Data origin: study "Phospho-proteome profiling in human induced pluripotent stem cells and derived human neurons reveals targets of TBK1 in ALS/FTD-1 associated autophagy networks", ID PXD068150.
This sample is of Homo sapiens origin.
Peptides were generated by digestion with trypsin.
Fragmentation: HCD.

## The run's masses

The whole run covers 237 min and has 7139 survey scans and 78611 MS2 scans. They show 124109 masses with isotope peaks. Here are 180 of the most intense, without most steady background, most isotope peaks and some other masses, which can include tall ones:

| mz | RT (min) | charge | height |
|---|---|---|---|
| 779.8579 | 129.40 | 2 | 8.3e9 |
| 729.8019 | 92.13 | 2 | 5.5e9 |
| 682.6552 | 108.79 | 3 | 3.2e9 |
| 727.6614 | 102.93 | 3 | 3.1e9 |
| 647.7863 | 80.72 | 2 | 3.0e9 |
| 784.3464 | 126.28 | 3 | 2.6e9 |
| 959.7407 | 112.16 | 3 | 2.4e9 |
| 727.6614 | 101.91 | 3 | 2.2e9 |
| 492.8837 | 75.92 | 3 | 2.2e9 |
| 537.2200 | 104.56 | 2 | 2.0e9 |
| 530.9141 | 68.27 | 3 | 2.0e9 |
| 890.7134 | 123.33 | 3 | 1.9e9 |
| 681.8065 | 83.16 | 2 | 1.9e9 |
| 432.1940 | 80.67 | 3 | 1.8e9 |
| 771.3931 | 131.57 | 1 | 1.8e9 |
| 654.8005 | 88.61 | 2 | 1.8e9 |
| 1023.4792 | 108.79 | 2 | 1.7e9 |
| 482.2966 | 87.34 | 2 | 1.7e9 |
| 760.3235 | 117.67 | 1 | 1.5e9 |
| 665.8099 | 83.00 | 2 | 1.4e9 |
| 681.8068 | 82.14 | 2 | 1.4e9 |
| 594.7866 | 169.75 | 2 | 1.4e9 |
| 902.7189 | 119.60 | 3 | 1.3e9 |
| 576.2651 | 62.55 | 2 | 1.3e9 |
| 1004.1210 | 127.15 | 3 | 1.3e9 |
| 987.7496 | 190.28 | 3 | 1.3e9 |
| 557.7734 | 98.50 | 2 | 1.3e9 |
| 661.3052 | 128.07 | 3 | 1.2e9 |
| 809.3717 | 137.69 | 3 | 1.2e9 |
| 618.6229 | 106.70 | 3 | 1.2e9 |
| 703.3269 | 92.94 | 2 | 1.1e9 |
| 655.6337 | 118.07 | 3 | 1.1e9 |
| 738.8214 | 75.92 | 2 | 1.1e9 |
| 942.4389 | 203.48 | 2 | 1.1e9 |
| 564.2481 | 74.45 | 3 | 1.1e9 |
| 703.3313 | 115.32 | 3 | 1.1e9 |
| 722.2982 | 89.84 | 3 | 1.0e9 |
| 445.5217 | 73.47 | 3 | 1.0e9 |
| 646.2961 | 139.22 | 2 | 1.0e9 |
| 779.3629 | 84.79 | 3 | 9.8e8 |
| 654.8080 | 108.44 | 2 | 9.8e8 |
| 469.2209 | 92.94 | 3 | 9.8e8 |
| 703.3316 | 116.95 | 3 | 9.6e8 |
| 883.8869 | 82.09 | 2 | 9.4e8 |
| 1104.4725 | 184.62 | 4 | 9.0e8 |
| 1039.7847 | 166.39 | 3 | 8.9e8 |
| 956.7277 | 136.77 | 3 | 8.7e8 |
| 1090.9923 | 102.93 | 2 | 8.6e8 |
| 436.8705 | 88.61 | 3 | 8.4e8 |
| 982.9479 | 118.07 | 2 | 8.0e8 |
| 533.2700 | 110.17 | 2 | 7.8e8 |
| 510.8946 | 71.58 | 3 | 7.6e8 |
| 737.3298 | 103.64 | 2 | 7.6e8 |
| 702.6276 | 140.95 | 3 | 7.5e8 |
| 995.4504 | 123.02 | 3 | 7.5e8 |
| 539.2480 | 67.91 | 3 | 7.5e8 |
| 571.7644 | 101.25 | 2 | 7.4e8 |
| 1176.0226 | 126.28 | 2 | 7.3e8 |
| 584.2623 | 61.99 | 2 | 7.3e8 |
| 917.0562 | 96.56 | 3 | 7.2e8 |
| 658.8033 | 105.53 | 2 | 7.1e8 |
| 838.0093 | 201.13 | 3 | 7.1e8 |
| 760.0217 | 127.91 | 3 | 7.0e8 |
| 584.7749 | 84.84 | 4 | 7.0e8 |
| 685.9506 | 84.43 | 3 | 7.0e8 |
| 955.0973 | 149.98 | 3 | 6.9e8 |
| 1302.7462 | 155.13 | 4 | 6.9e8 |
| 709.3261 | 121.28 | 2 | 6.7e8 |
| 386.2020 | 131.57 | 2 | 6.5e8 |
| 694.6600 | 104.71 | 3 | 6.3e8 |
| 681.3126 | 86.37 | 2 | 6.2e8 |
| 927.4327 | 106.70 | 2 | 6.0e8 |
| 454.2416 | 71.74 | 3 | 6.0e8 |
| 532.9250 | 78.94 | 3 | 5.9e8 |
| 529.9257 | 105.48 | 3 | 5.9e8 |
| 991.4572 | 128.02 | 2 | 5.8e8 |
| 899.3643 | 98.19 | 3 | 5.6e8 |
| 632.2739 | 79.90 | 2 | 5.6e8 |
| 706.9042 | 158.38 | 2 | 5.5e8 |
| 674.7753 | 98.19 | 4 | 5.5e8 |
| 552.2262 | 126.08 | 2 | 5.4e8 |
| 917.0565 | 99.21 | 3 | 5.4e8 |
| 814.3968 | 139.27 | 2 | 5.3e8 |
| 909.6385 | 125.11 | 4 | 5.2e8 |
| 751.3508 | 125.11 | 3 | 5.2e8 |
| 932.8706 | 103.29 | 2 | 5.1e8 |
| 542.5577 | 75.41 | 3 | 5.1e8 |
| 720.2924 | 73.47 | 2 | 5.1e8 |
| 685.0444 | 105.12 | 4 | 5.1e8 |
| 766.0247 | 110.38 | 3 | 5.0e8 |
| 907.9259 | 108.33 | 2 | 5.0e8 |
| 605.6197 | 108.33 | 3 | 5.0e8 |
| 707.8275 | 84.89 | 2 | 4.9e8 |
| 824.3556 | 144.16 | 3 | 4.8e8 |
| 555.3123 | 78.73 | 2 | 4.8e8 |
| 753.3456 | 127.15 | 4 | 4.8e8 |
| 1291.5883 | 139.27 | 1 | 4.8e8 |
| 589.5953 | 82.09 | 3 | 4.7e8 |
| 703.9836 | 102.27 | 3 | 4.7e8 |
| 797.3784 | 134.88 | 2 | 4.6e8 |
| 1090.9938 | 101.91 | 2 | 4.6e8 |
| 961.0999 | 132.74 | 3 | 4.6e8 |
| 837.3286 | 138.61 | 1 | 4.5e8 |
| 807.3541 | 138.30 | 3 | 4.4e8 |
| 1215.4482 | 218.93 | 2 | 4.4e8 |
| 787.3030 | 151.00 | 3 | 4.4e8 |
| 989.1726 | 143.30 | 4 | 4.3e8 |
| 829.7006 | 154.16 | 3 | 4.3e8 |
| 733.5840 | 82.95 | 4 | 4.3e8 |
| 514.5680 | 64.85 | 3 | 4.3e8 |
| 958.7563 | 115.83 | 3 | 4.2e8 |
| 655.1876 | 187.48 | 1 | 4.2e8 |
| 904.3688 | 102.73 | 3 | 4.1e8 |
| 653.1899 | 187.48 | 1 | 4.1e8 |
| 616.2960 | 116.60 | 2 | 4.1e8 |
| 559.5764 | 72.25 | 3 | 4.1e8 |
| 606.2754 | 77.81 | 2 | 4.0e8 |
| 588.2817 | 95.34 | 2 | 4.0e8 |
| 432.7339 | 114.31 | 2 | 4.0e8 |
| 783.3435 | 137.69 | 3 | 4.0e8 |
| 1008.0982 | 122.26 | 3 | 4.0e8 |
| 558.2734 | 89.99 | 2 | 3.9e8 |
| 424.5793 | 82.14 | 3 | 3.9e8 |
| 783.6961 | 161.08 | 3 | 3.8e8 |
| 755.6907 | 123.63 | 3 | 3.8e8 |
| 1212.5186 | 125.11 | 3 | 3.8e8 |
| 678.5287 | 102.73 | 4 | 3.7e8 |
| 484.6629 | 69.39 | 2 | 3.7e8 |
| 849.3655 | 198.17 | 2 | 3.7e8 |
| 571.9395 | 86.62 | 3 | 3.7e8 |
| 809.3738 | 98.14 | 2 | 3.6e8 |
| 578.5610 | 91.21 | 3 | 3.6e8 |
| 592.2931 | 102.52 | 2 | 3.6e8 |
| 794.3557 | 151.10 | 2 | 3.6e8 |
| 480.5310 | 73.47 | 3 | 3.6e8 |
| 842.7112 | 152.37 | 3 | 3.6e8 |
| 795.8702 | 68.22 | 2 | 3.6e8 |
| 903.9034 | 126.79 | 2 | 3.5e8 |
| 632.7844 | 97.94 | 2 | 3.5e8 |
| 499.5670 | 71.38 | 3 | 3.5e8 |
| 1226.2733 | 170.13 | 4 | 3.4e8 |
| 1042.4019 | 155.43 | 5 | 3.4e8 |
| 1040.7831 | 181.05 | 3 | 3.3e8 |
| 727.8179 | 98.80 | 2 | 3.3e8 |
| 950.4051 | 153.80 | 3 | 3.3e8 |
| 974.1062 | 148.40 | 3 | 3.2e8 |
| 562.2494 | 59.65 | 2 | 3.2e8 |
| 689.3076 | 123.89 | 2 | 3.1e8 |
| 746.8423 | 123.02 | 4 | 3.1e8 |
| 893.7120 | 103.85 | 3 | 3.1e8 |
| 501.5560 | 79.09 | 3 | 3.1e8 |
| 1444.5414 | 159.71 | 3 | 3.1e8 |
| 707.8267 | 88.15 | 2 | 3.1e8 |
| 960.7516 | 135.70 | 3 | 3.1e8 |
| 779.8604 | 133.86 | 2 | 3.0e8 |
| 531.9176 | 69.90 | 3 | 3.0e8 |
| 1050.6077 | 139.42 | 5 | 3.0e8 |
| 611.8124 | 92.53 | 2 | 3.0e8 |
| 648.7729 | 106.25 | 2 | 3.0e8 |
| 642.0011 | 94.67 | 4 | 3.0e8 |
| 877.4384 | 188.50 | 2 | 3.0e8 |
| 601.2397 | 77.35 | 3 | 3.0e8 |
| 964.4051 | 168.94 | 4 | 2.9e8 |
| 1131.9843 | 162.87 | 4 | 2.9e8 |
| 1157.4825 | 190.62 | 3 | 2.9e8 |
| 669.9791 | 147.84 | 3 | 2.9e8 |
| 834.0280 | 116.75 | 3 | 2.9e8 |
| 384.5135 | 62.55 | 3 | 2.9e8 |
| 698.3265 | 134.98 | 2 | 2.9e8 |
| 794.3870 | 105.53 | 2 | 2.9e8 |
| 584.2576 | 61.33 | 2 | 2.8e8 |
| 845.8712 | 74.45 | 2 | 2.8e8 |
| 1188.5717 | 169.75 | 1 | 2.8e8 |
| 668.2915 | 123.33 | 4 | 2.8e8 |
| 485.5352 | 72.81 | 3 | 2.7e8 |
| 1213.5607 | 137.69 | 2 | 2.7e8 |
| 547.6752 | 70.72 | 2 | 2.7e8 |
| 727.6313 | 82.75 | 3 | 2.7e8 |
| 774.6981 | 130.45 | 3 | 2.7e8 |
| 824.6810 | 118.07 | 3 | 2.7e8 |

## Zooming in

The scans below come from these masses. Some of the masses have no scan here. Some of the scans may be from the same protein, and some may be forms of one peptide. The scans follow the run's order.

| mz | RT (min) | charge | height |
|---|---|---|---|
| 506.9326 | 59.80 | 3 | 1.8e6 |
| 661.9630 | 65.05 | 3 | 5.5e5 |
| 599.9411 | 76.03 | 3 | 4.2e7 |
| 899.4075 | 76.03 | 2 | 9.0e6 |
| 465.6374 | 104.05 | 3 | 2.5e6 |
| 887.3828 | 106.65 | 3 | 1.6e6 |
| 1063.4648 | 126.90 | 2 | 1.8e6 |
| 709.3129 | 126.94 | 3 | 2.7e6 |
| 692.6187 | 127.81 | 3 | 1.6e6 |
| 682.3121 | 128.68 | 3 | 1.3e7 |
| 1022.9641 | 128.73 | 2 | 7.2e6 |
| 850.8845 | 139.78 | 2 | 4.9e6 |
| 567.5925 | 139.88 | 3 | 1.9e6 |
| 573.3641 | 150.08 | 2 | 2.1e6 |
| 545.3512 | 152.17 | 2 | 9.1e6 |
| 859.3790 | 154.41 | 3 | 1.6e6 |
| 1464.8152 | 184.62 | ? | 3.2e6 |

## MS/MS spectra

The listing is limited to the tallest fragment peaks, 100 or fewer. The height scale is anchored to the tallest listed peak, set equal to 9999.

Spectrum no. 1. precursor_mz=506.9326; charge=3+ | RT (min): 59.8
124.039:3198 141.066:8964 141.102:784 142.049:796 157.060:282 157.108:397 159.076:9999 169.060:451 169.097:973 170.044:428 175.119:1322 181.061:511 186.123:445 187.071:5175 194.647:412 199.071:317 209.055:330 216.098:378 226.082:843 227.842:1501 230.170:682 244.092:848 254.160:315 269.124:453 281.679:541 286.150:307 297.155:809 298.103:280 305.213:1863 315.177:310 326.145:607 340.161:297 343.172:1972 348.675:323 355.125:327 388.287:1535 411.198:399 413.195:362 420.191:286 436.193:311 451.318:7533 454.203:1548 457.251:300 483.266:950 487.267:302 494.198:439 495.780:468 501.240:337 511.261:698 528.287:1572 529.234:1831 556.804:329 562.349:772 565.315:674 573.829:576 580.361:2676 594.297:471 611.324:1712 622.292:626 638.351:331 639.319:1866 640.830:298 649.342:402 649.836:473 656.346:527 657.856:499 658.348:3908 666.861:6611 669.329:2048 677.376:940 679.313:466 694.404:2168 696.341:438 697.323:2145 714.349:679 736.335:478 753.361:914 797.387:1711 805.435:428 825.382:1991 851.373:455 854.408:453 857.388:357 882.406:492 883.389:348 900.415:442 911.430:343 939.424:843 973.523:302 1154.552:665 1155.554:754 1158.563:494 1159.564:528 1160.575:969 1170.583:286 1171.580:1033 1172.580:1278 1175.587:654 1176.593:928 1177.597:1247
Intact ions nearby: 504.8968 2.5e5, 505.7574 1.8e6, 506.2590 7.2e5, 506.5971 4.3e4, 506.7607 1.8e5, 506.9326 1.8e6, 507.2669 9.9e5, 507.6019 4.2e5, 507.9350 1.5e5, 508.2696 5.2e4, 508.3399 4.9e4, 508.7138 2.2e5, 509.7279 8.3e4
Interpretation: GEGERPAQNEK[+304.2071]
Chance of being right: 0.99
Close rivals: -
Source protein: Heterogeneous nuclear ribonucleoprotein M (HNRNPM, P52272)
Fragment ions:
ion	m/z
a2	159.076
y1	451.318
y9^2+	666.861
b2	187.071
y9-17^2+	658.348
y2	580.361
y3	694.404
b7	697.323
a7	669.329
b8	825.382
GER internal	343.172
cleaved tag	305.213
b5	529.234
a8	797.387
PA internal	169.097
y3-17	677.376
b3	244.092
b3-18	226.082
b9	939.424
PAQ internal	297.155
PA-28 internal	141.102
y2-18	562.349
y7-17^2+	565.315
y7^2+	573.829
y2-18^2+	281.679
y9-18^2+	657.856
y6^2+	495.780
b7-18	679.313
b2-18	169.060
y4-17	805.435
PAQN internal	411.198
a3	216.098
b8^2+	413.195
a9	911.430
a5	501.240
y8^2+	638.351
b4-18	355.125
RP internal	254.160
ER internal	286.150
y6-17	973.523
y6-17^2+	487.267
b7-18^2+	340.161

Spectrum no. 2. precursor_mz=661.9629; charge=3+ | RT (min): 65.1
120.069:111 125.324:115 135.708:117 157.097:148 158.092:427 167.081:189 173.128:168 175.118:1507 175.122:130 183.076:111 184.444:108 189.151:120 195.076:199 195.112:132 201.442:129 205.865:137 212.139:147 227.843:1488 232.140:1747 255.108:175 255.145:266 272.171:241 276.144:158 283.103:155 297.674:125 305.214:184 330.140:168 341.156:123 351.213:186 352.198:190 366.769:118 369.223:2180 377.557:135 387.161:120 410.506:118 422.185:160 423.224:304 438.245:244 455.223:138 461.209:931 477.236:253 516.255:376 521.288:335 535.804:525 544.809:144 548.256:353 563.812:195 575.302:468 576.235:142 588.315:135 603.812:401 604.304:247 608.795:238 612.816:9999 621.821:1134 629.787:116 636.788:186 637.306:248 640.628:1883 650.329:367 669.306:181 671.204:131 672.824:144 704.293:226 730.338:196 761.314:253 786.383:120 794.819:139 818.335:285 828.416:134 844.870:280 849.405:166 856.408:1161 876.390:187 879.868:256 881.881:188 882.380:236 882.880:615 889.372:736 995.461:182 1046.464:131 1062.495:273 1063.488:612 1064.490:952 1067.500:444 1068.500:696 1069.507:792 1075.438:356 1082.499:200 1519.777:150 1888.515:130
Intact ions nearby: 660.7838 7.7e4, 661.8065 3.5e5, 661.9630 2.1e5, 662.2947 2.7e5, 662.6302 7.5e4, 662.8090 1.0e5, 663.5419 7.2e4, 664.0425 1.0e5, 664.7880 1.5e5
Interpretation: [+304.2071]-M[+15.9949]RDADADAGGGADGGDGR
Chance of being right: 0.99
Close rivals: -
Source protein: EKC/KEOPS complex subunit LAGE3 (LAGE3, Q14657)
Fragment ions:
ion	m/z
p-64^3+	640.628
y2	232.140
y1	175.118
y5	461.209
y11	889.372
y1-17	158.092
y13	1075.438
b7^2+	548.256
y10	818.335
y9	761.314
y8	704.293
cleaved tag	305.214
b11^2+	669.306
y3-17	330.140
y6	576.235
b5^2+	455.223
y4-17	387.161

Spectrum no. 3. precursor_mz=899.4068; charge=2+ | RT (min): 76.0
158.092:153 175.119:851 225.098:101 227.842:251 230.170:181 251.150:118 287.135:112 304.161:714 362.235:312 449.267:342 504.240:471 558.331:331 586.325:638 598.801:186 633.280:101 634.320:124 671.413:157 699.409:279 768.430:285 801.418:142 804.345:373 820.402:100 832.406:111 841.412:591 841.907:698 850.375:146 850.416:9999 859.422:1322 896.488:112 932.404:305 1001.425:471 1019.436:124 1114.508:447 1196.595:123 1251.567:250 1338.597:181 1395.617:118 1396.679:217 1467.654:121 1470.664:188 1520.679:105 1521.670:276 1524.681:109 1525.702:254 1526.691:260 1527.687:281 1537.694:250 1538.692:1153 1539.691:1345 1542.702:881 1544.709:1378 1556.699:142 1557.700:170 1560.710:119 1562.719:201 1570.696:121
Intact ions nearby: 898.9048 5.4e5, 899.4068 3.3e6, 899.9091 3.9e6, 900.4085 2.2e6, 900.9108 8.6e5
Interpretation: [+304.2071]-GSHIS[+79.9663]QGNEAEER
Chance of being right: 0.99
Close rivals: -
Source protein: BRCA1-A complex subunit RAP80 (UIMC1, Q96RL1)
Fragment ions:
ion	m/z
p-98^2+	850.416
y1	175.119
y2	304.161
b3	586.325
y4	504.240
y9-98	1001.425
y10-98	1114.508
y7	804.345
b2	449.267
a3	558.331
b1	362.235
y8	932.404
b5-98	768.430
b4	699.409
y11-98	1251.567
b11-98	1396.679
b9-98^2+	598.801
y12-98	1338.597
a4	671.413
y1-17	158.092
b10-98^2+	634.320
b9-98	1196.595
HI internal	251.150
b6-98	896.488
y2-17	287.135
y5	633.280
SH internal	225.098

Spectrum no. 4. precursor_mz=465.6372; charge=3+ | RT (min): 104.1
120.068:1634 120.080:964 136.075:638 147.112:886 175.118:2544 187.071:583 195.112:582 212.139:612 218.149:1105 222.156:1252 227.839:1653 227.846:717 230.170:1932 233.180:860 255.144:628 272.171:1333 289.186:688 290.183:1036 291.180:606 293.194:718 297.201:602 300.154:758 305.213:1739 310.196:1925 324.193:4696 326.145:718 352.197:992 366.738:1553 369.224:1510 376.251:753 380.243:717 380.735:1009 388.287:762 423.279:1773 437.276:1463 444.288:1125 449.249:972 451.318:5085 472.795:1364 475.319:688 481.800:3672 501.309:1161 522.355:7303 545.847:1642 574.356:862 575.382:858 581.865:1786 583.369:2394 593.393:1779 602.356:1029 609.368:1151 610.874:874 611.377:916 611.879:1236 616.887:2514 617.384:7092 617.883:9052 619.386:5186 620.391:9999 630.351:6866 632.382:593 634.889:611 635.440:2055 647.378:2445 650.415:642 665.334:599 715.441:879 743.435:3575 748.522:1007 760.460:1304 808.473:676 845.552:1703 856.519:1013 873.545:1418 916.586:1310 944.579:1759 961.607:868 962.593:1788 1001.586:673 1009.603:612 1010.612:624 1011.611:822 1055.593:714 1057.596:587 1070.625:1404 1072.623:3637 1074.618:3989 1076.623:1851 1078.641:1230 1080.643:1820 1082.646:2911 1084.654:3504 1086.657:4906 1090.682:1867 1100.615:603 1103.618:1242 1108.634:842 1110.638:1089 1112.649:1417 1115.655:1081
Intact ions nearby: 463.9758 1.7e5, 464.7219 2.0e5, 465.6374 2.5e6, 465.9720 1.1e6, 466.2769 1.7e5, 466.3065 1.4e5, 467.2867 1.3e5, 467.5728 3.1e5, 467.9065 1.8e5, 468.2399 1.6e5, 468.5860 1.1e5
Interpretation: [+304.2071]-RGEIIAK[+304.2071]
Chance of being right: 0.85
Close rivals: another sequence or form, 0.15
Source protein: Heterogeneous nuclear ribonucleoprotein M (HNRNPM, P52272)
Fragment ions:
ion	m/z
y2	522.355
b3-17	630.351
a3	619.386
y1	451.318
b3^2+	324.193
b4-17	743.435
b3	647.378
y3	635.440
b6	944.579
cleaved tag	305.213
a5	845.552
b5^2+	437.276
b5	873.545
b6^2+	472.795
a6	916.586
b4	760.460
b2-17	501.309
b5-17	856.519
b4^2+	380.735
y4	748.522
GEI internal	300.154
y5^3+	293.194

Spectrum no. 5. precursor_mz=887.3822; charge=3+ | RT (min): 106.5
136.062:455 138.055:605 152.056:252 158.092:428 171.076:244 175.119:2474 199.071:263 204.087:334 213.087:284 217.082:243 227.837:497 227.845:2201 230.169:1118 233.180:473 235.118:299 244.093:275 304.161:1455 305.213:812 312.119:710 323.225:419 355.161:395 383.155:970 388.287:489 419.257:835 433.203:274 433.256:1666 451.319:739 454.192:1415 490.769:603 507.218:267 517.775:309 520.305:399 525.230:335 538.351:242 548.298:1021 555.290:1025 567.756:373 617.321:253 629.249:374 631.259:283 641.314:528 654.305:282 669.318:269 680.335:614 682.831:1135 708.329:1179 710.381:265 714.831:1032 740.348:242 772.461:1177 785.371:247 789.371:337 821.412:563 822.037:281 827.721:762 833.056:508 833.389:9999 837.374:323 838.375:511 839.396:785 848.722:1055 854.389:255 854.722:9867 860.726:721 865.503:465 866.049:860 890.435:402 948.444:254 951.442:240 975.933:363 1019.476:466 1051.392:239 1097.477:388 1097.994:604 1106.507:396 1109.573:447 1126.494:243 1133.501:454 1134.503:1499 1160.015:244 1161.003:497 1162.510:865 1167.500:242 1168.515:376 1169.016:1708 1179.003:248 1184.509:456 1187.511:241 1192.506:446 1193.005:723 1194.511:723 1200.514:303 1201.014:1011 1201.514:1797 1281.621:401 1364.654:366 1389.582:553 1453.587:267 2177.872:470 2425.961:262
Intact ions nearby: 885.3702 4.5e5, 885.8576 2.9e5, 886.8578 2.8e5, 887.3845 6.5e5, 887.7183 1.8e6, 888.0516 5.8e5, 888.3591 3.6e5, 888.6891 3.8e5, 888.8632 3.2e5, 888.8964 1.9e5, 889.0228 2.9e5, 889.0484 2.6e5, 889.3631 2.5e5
Interpretation: [+304.2071]-NEC[+57.0215]IS[+79.9663]EDM[+15.9949]GDEDK[+304.2071]EER
Chance of being right: 0.99
Close rivals: -
Source protein: BRCA1-A complex subunit RAP80 (UIMC1, Q96RL1)
Fragment ions:
ion	m/z
p-98^3+	854.722
y1	175.119
y4^2+	433.256
b7-98	1134.503
y2	304.161
b3	708.329
y9-64^2+	682.831
y9^2+	714.831
y6^2+	555.290
b2	548.298
p-64^3+	866.049
b1	419.257
cleaved tag	305.213
a3	680.335
y5^2+	490.769
b4	821.412
y8^2+	641.314
y15-64	2177.872
b6-98	1019.476
y4	865.503
y6	1109.573
y1-17	158.092
b5-98	890.435
y8	1281.621
a2	520.305
y9-64	1364.654
y3	433.203
b10-98	1453.587

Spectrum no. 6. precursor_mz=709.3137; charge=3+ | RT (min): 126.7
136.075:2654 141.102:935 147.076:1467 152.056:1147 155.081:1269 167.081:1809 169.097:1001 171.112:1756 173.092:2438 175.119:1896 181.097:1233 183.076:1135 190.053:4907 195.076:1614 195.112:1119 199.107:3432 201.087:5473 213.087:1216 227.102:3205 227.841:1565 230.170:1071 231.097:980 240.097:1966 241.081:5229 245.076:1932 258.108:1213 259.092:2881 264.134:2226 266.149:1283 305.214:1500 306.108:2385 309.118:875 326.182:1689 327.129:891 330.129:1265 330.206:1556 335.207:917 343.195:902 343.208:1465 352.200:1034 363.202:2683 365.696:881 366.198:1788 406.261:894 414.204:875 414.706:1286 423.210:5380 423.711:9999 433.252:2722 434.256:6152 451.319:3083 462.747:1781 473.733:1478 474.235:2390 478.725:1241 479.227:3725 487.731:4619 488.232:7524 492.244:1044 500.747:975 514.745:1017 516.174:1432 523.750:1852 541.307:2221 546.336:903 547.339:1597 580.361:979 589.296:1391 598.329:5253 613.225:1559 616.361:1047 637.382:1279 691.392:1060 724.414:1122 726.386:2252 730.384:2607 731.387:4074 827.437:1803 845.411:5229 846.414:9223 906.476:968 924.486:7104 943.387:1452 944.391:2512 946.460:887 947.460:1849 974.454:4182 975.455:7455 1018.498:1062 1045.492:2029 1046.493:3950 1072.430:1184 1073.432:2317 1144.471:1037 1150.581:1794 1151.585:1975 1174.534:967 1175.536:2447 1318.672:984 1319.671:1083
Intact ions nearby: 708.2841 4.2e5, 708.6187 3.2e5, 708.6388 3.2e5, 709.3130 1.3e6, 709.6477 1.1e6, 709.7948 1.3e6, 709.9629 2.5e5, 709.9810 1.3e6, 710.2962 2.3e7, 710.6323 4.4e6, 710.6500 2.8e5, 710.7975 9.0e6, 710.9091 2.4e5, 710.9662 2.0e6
Interpretation: [+42.0106]-M[+15.9949]EQS[+79.9663]PPPAPEPTQGPTPAR
Chance of being right: 0.99
Close rivals: -
Source protein: Tetratricopeptide repeat protein 28 (TTC28, Q96AY4)
Fragment ions:
ion	m/z
y9	924.486
y6	598.329
b1	190.053
y7	726.386
y5	541.307
y11 isotope	1151.585
y1	175.119
y8	827.437
y11	1150.581
y9^2+	462.747
y3-17	326.182
b5-98	613.225
y3	343.208
b4-98	516.174
y13 isotope	1319.671
y13	1318.672
y9-18	906.476

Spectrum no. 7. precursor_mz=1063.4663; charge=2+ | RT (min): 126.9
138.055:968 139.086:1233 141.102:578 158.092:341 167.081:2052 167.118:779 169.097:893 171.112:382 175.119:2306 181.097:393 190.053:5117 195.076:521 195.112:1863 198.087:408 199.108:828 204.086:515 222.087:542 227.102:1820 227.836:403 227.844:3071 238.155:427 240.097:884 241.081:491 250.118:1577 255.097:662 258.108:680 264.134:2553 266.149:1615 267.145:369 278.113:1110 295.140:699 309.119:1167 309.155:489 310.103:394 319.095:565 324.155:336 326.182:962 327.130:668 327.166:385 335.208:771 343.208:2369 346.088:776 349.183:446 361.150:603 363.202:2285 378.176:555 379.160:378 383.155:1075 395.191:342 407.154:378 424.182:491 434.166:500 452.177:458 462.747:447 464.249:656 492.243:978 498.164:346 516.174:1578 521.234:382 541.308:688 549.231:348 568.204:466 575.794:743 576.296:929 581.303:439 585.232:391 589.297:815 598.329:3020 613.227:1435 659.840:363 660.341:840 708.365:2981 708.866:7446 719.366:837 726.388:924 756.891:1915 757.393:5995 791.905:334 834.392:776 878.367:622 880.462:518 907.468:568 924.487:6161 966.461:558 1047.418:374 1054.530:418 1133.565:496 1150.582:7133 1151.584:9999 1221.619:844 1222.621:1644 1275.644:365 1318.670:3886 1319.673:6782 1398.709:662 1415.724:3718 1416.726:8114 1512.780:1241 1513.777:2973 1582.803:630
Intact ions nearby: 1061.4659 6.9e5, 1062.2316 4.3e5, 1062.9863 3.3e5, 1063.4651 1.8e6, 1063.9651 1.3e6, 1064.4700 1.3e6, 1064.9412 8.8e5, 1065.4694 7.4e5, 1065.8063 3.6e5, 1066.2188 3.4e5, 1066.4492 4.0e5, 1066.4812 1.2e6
The same neutral mass as scan 6, in a different charge state and at about the same time. Shared peaks include scan 6's y3, y5, y6, y7, y9, y9^2+, y11 and y13.
Interpretation: [+42.0106]-M[+15.9949]EQS[+79.9663]PPPAPEPTQGPTPAR
Chance of being right: 0.99
Close rivals: -
Source protein: Tetratricopeptide repeat protein 28 (TTC28, Q96AY4)
Fragment ions:
ion	m/z
y11 isotope	1151.584
y11	1150.582
y9	924.487
b1	190.053
y13	1318.670
y14	1415.724
y6	598.329
y14^2+	708.365
y3	343.208
y1	175.119
PPPA internal	363.202
y15^2+	756.891
PPA internal	266.149
b4-98	516.174
b5-98	613.227
y15	1512.780
b3-64	383.155
PPAPE internal	492.243
y3-17	326.182
y11^2+ isotope	576.296
y7	726.388
y12	1221.619
PPPAPE internal	589.297
y11^2+	575.794
y5	541.308
b2-64	255.097
y14-17	1398.709
b8-98	878.367
y9-17	907.468
b2	319.095
y11-17	1133.565
PTQ-18 internal	309.155
y9^2+	462.747
y6-17	581.303
PTQ internal	327.166
y13^2+	659.840
PAPE internal	395.191
y1-17	158.092
PEP internal	324.155

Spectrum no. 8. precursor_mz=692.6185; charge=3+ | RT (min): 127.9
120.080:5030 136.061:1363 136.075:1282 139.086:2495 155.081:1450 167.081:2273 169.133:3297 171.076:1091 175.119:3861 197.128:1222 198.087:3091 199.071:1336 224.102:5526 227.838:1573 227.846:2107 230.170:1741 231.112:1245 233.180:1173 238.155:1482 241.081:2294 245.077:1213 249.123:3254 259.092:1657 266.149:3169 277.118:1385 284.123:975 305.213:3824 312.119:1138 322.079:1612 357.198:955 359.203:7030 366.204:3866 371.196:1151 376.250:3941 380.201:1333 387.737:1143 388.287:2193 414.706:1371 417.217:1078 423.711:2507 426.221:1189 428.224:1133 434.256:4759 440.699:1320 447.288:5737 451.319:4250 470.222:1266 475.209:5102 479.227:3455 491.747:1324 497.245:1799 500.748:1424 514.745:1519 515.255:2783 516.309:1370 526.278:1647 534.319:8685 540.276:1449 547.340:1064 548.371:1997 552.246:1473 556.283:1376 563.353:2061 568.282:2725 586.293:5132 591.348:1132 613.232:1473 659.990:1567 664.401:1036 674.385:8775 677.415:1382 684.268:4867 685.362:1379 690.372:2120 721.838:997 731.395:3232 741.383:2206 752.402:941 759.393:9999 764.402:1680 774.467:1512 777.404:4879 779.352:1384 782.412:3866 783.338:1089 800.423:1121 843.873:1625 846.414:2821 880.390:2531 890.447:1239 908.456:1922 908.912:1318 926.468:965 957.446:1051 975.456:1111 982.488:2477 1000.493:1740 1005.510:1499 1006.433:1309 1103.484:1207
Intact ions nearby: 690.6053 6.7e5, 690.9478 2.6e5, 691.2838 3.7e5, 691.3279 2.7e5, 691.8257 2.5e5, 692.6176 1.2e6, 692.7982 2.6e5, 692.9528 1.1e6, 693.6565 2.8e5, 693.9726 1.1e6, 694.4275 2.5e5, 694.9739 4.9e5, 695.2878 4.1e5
Interpretation: [+304.2071]-AASSSS[+79.9663]PGS[+79.9663]PVASS[+79.9663]PSR
Chance of being right: 0.35
Close rivals: [+304.2071]-AASS[+79.9663]SSPGS[+79.9663]PVASS[+79.9663]PSR, 0.30; [+304.2071]-AASSS[+79.9663]SPGS[+79.9663]PVASS[+79.9663]PSR, 0.30
These differ only in where the modification sits.
Source protein: Golgi-specific brefeldin A-resistance guanine nucleotide exchange factor 1 (GBF1, Q92538)
Fragment ions for the leading candidate:
ion	m/z
b3	534.319
y3	359.203
b2	447.288
y6-98	586.293
y9-98^2+	475.209
b6-98	777.404
y6	684.268
b1	376.250
y8-98	782.412
y1	175.119
cleaved tag	305.213
y5-98	515.255
y8	880.390
b5-18	690.372
S[+79.9663]PG internal	322.079
y11-98^2+	552.246
y5	613.232
y7-98	685.362
b3-18	516.309
y8^2+	440.699
y10-98	1006.433
y11-98	1103.484
y4-98	428.224
y7	783.338

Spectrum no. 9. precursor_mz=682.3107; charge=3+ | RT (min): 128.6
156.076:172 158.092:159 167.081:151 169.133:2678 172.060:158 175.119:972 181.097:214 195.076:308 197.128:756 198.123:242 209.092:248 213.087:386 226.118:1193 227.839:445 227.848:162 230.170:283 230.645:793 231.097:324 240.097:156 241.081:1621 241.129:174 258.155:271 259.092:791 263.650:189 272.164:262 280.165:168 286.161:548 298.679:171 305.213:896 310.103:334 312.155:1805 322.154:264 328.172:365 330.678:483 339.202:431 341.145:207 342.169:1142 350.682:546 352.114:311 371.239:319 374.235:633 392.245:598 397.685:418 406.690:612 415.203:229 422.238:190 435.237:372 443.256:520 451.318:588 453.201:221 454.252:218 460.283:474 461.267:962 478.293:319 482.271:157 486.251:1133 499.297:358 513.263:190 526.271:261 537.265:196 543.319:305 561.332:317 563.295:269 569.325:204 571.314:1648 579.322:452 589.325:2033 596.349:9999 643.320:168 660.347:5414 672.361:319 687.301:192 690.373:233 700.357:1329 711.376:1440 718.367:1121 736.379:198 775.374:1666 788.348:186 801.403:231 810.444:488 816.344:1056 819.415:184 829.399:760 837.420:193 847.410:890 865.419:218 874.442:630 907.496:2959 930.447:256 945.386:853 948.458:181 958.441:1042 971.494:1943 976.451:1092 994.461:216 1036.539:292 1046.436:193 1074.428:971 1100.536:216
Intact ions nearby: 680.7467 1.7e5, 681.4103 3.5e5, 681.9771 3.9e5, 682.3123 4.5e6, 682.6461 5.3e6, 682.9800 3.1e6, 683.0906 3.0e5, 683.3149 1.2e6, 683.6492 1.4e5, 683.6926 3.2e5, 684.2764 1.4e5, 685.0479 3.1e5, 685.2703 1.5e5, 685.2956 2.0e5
Interpretation: [+304.2071]-SS[+79.9663]QEEEPVDPQLM[+15.9949]R
Chance of being right: 0.95
Close rivals: -
Source protein: Pre-B-cell leukemia transcription factor 2 (PBX2, P40425)
Fragment ions:
ion	m/z
y5-64	596.349
y5	660.347
y8-64	907.496
b3-98	589.325
y8	971.494
PVD internal	312.155
y6	775.374
y6-64	711.376
y8^2+	486.251
b4-98	718.367
b6-98	976.451
b4	816.344
y1	175.119
b6	1074.428
b2-98	461.267
cleaved tag	305.213
b5-98	847.410
b5	945.386
y7	874.442
b1	392.245
y7-64	810.444
y5^2+	330.678
PQL internal	339.202
y3	435.237
y4-64	499.297
y3-64	371.239
y9-64	1036.539
y2-64	258.155
y4	563.295
y2	322.154
y8-64^2+	454.252
y9	1100.536
DPQ internal	341.145
PVDPQ internal	537.265
a6	1046.436
b3	687.301
a4	788.348
y5-64^2+	298.679
y5-17	643.320
y1-17	158.092

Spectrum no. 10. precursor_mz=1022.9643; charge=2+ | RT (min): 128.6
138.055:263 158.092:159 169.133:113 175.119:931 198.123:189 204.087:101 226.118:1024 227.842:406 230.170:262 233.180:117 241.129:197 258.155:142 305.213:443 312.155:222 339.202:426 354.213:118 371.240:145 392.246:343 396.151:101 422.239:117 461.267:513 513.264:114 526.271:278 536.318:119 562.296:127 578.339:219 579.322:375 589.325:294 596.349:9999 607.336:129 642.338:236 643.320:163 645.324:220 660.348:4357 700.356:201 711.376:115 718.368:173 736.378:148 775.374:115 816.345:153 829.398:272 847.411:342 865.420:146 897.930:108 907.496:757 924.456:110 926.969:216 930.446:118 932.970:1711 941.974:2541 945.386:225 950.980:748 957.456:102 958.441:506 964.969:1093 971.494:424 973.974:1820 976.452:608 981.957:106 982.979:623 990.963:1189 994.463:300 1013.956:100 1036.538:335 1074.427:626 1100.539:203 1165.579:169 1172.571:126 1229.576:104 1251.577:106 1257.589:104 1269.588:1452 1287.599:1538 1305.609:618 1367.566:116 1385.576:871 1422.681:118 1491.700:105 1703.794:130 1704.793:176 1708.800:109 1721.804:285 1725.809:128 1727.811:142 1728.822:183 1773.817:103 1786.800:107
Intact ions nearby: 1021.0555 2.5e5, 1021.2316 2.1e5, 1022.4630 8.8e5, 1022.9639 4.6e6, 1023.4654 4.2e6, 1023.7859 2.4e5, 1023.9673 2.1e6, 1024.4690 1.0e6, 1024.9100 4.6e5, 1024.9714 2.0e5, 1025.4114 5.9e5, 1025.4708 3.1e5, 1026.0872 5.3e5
Same neutral mass as scan 9, at another charge and at about the same time. Recurring here: that scan's b4, b5, b6, y1, y5, y6, y8 and y9.
Interpretation: [+304.2071]-SS[+79.9663]QEEEPVDPQLM[+15.9949]R
Chance of being right: 0.95
Close rivals: -
Source protein: Pre-B-cell leukemia transcription factor 2 (PBX2, P40425)
Fragment ions:
ion	m/z
y5-64	596.349
y5	660.348
p-98^2+	973.974
b9-98	1287.599
p-64^2+	990.963
y1	175.119
b9	1385.576
y8-64	907.496
b6	1074.427
b6-98	976.452
b2-98	461.267
cleaved tag	305.213
PQL internal	339.202
y8	971.494
b1	392.246
b5-98	847.411
y9-64	1036.538
b3-98	589.325
b5	945.386
PVD internal	312.155
y9	1100.539
b4-98	718.368
y10-64	1165.579
y5-17	643.320
y1-17	158.092
b4	816.345
y3-64	371.240
y2-64	258.155
b8-98	1172.571
y12-64	1422.681
b9-18	1367.566
y6-64	711.376
y6	775.374
y10	1229.576
p-18^2+	1013.956

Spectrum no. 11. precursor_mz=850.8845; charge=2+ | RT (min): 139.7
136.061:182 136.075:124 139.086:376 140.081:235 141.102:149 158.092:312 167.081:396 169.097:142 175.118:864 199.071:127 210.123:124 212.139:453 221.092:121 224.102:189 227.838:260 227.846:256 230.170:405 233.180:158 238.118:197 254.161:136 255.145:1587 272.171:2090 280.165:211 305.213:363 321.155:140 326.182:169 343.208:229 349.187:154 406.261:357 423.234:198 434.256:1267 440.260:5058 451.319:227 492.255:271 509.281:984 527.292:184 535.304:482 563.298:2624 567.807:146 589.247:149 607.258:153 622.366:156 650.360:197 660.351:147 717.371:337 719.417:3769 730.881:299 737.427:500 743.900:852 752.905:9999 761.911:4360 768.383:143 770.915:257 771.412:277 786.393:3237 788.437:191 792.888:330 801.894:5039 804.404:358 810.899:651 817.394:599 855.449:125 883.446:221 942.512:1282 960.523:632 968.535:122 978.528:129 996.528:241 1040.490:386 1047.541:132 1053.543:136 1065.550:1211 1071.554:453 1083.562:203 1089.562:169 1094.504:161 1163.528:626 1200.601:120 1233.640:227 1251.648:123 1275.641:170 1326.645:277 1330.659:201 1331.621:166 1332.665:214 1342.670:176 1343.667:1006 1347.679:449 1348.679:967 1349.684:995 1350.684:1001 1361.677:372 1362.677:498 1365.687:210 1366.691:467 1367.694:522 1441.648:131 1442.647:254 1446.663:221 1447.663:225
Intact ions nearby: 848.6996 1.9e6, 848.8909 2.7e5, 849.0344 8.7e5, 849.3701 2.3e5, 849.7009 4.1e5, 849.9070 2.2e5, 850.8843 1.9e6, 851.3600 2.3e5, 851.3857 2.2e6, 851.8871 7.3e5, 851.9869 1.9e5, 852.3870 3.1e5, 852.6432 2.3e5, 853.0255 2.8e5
Interpretation: [+304.2071]-EEPGS[+79.9663]PLS[+79.9663]PAPR
Chance of being right: 0.99
Close rivals: -
Source protein: MORF4 family associated protein 1 like 2 (MRFAP1L2, B2RBV5)
Fragment ions:
ion	m/z
y4	440.260
p-98^2+	801.894
y7-98	719.417
b5-98	786.393
b2	563.298
y2	272.171
y2-17	255.145
b1	434.256
y5-98	509.281
y1	175.118
b8-98	1163.528
y7	817.394
a2	535.304
y10-98	1040.490
cleaved tag	305.213
a1	406.261
b4	717.371
y1-17	158.092
b7-98	996.528
y3	343.208
b6-98	883.446
y4-17	423.234
y3-17	326.182
b10-98	1331.621
b7	1094.504
y6-98	622.366
y5	607.258
PA-28 internal	141.102
y5-18	589.247
b3	660.351
PA internal	169.097
y2-18	254.161

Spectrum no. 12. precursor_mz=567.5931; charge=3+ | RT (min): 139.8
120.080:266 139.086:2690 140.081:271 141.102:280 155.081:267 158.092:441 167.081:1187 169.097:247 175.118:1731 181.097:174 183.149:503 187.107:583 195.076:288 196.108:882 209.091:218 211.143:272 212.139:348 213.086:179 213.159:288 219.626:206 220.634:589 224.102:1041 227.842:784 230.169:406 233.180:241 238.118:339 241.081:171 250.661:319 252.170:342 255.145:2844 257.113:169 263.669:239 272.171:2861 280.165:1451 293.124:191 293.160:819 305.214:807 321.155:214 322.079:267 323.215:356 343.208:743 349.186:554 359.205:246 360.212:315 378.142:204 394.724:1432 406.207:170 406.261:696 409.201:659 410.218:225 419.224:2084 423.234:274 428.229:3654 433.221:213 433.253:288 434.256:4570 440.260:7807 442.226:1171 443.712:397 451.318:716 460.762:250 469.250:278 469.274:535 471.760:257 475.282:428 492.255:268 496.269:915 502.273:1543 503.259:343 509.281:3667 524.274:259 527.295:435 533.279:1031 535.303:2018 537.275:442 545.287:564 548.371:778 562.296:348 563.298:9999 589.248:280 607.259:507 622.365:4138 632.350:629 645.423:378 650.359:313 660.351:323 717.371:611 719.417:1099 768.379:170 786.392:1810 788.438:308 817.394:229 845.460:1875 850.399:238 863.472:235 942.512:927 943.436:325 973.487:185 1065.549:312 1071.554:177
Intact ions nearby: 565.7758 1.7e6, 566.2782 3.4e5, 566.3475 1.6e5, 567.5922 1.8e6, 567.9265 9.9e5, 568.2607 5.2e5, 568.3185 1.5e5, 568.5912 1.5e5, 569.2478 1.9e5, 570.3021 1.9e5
The same neutral mass as scan 11, at another charge and at about the same time. Shared peaks include scan 11's b3, b4, y1, y2, y3, y4, y5 and y7.
Interpretation: [+304.2071]-EEPGS[+79.9663]PLS[+79.9663]PAPR
Chance of being right: 0.99
Close rivals: -
Source protein: MORF4 family associated protein 1 like 2 (MRFAP1L2, B2RBV5)
Fragment ions:
ion	m/z
b2	563.298
y4	440.260
b1	434.256
y6-98	622.365
y5-98	509.281
y2	272.171
y2-17	255.145
a2	535.303
b5-98	786.392
y1	175.118
y7-98	719.417
cleaved tag	305.214
y3	343.208
a1	406.261
y7^2+	409.201
a3	632.350
b4	717.371
y4^2+	220.634
b2-18	545.287
y5	607.259
PL-28 internal	183.149
y1-17	158.092
y8-98^2+	443.712
y9-98	943.436
b3	660.351
y7-98^2+	360.212
y5-18	589.248
PA-28 internal	141.102
y4-17	423.234
PL internal	211.143
PG internal	155.081
PGS[+79.9663] internal	322.079
PA internal	169.097
y7	817.394
S[+79.9663]PL internal	378.142

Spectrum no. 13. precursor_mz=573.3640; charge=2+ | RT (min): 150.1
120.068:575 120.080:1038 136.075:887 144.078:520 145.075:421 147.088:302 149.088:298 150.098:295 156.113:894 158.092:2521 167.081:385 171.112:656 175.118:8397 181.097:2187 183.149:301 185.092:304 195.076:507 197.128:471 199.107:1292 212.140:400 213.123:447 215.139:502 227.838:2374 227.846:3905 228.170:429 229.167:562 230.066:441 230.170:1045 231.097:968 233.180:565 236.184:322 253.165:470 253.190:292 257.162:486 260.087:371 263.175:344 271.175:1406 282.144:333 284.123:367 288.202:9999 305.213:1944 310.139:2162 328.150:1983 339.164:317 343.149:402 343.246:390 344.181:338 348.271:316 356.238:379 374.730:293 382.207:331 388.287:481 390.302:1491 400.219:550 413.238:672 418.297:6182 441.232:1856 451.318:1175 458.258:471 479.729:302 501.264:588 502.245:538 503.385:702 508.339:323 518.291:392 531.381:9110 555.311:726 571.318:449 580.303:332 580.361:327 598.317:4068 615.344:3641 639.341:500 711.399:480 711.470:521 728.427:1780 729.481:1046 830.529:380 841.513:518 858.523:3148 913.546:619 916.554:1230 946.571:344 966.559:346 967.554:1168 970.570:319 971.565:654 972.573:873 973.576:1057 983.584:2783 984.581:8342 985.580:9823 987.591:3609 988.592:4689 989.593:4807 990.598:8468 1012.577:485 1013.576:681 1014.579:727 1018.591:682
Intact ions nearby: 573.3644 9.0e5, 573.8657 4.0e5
Interpretation: [+304.2071]-LIPTELR
Chance of being right: 0.50
Close rivals: [+304.2071]-IIPTEIR, 0.50
The sequence fits with Ile and with Leu.
Source protein: Gamma-aminobutyric acid receptor subunit theta (GABRQ, Q9UN88) (or a close relative)
Fragment ions for the leading candidate:
ion	m/z
y2	288.202
b2	531.381
y1	175.118
b1	418.297
y5-17	598.317
y5	615.344
b5	858.523
y1-17	158.092
PTE-18 internal	310.139
PTE internal	328.150
cleaved tag	305.213
IPTE internal	441.232
y6	728.427
a1	390.302
y2-17	271.175
b4	729.481
a2	503.385
y4-17	501.264
y3-17	400.219
b4-18	711.470
y6-17	711.399
y4	518.291
a5	830.529
TEL internal	344.181

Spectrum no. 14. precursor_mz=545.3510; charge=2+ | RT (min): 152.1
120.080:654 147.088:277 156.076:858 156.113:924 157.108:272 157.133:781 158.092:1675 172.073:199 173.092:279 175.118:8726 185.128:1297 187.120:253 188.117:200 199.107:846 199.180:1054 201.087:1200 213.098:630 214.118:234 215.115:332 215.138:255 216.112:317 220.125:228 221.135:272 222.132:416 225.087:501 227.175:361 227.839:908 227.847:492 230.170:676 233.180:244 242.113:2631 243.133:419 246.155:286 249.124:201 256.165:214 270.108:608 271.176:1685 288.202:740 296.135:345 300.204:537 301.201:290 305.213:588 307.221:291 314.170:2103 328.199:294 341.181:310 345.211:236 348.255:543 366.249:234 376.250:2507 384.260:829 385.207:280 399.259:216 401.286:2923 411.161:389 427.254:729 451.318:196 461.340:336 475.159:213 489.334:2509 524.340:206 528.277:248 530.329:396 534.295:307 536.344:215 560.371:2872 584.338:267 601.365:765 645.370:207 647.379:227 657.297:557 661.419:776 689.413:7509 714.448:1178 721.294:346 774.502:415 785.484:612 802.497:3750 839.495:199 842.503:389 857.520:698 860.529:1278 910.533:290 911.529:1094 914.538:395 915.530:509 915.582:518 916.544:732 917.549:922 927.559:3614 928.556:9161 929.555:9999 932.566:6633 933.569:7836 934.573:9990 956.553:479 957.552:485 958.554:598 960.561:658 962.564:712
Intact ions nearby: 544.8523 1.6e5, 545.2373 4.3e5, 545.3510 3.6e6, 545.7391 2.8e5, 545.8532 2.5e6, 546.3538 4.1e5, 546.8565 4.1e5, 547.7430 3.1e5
Interpretation: [+304.2071]-AIAELIR
Chance of being right: 0.50
Close rivals: [+304.2071]-ALAELLR, 0.50
The sequence fits with Ile and with Leu.
Source protein: Coiled-coil domain-containing protein 12 (CCDC12, Q8WUD4) (or a close relative)
Fragment ions for the leading candidate:
ion	m/z
y1	175.118
b4	689.413
b5	802.497
y3	401.286
b3	560.371
b2	489.334
b1	376.250
IAE internal	314.170
y2-17	271.176
y1-17	158.092
y6	714.448
y3-17	384.260
a4	661.419
y5	601.365
y2	288.202
IAEL internal	427.254
cleaved tag	305.213
a1	348.255
b6	915.582
a5	774.502
y4	530.329
a2	461.340
y1-18	157.108
y5-17	584.338
p-18^2+	536.344

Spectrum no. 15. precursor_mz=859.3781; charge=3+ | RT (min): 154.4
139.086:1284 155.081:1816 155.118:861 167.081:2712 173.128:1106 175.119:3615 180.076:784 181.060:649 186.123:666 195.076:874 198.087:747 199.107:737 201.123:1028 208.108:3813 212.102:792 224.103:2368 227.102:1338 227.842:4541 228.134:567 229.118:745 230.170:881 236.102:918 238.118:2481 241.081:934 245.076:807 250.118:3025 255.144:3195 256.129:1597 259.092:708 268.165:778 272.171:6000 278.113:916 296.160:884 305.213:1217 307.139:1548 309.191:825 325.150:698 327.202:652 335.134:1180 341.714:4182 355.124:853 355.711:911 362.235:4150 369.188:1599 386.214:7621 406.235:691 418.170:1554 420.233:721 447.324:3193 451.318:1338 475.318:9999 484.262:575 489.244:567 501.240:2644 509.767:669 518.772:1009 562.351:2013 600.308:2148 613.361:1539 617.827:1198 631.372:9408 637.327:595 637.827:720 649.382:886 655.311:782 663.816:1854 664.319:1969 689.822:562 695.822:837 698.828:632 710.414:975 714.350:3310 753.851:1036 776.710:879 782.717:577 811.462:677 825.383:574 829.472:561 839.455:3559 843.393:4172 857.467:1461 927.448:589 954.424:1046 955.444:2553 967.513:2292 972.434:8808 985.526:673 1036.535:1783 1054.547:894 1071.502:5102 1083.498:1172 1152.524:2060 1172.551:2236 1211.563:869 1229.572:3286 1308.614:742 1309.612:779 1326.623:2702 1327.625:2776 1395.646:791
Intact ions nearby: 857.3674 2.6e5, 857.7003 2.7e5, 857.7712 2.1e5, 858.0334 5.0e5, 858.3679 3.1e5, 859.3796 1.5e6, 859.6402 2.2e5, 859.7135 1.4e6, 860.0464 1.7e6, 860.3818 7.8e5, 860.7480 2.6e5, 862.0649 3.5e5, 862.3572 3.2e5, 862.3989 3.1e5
Interpretation: [+304.2071]-GLSS[+79.9663]PEQS[+79.9663]PGTVEENVDNPR
Chance of being right: 0.99
Close rivals: -
Source protein: Ras-specific guanine nucleotide-releasing factor 2 (RASGRF2, O14827)
Fragment ions:
ion	m/z
b2	475.318
b4-98	631.372
y8	972.434
y3	386.214
y2	272.171
y9	1071.502
y7	843.393
b1	362.235
y1	175.119
y6	714.350
y11	1229.572
y2-17	255.144
a2	447.324
y12 isotope	1327.625
y12	1326.623
y4	501.240
b6	955.444
PGT-18 internal	238.118
y10	1172.551
y5	600.308
b8-98	1152.524
b3	562.351
y12^2+ isotope	664.319
y12^2+	663.816
PG internal	155.081
y3-17	369.188
PGT internal	256.129
b6-98	857.467
PE internal	227.102
cleaved tag	305.213
b7	1083.498
LS-28 internal	173.128
y8-18	954.424
LS internal	201.123
EE-18 internal	241.081
y11-18	1211.563
NP internal	212.102
y13-98	1395.646
y12-18 isotope	1309.612
VE internal	229.118
y12-18	1308.614
PE-28 internal	199.107
EE internal	259.092
b7-98	985.526
a6	927.448
y7-18	825.383

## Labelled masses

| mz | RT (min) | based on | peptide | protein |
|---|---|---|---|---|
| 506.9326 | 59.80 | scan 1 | GEGERPAQNEK[+304.2071] | HNRNPM |
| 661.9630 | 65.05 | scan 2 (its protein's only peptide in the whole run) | [+304.2071]-M[+15.9949]RDADADAGGGADGGDGR | LAGE3 (rests on one peptide) |
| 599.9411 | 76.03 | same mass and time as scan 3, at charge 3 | [+304.2071]-GSHIS[+79.9663]QGNEAEER | UIMC1 |
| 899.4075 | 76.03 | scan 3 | [+304.2071]-GSHIS[+79.9663]QGNEAEER | UIMC1 |
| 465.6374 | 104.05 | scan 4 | [+304.2071]-RGEIIAK[+304.2071] | HNRNPM |
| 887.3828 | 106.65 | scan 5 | [+304.2071]-NEC[+57.0215]IS[+79.9663]EDM[+15.9949]GDEDK[+304.2071]EER | UIMC1 |
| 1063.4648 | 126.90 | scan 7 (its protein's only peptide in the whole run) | [+42.0106]-M[+15.9949]EQS[+79.9663]PPPAPEPTQGPTPAR | TTC28 (rests on one peptide) |
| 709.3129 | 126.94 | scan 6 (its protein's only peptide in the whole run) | [+42.0106]-M[+15.9949]EQS[+79.9663]PPPAPEPTQGPTPAR | TTC28 (rests on one peptide) |
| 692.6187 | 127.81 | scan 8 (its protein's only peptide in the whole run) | [+304.2071]-AASSSS[+79.9663]PGS[+79.9663]PVASS[+79.9663]PSR (site uncertain) | GBF1 (rests on one peptide) |
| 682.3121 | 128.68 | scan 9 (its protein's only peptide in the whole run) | [+304.2071]-SS[+79.9663]QEEEPVDPQLM[+15.9949]R | PBX2 (rests on one peptide) |
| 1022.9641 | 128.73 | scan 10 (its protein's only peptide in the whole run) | [+304.2071]-SS[+79.9663]QEEEPVDPQLM[+15.9949]R | PBX2 (rests on one peptide) |
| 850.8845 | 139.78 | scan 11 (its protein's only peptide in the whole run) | [+304.2071]-EEPGS[+79.9663]PLS[+79.9663]PAPR | MRFAP1L2 (rests on one peptide) |
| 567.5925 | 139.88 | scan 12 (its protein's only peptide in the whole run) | [+304.2071]-EEPGS[+79.9663]PLS[+79.9663]PAPR | MRFAP1L2 (rests on one peptide) |
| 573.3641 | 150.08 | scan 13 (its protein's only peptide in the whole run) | [+304.2071]-LIPTELR (I or L uncertain) | GABRQ (or a close relative) (rests on one peptide) |
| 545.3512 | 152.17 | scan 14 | [+304.2071]-AIAELIR (I or L uncertain) | CCDC12 (or a close relative) |
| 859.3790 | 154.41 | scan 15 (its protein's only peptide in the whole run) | [+304.2071]-GLSS[+79.9663]PEQS[+79.9663]PGTVEENVDNPR | RASGRF2 (rests on one peptide) |
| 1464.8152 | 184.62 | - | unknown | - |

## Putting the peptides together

- Scans 1 and 4: 2 peptides of Heterogeneous nuclear ribonucleoprotein M (HNRNPM, P52272). These scans cover residues 38-48 and 382-388 of its 730 residues.
- Scans 3 and 5: 2 peptides of BRCA1-A complex subunit RAP80 (UIMC1, Q96RL1). These scans cover residues 167-179 and 346-361 of its 719 residues.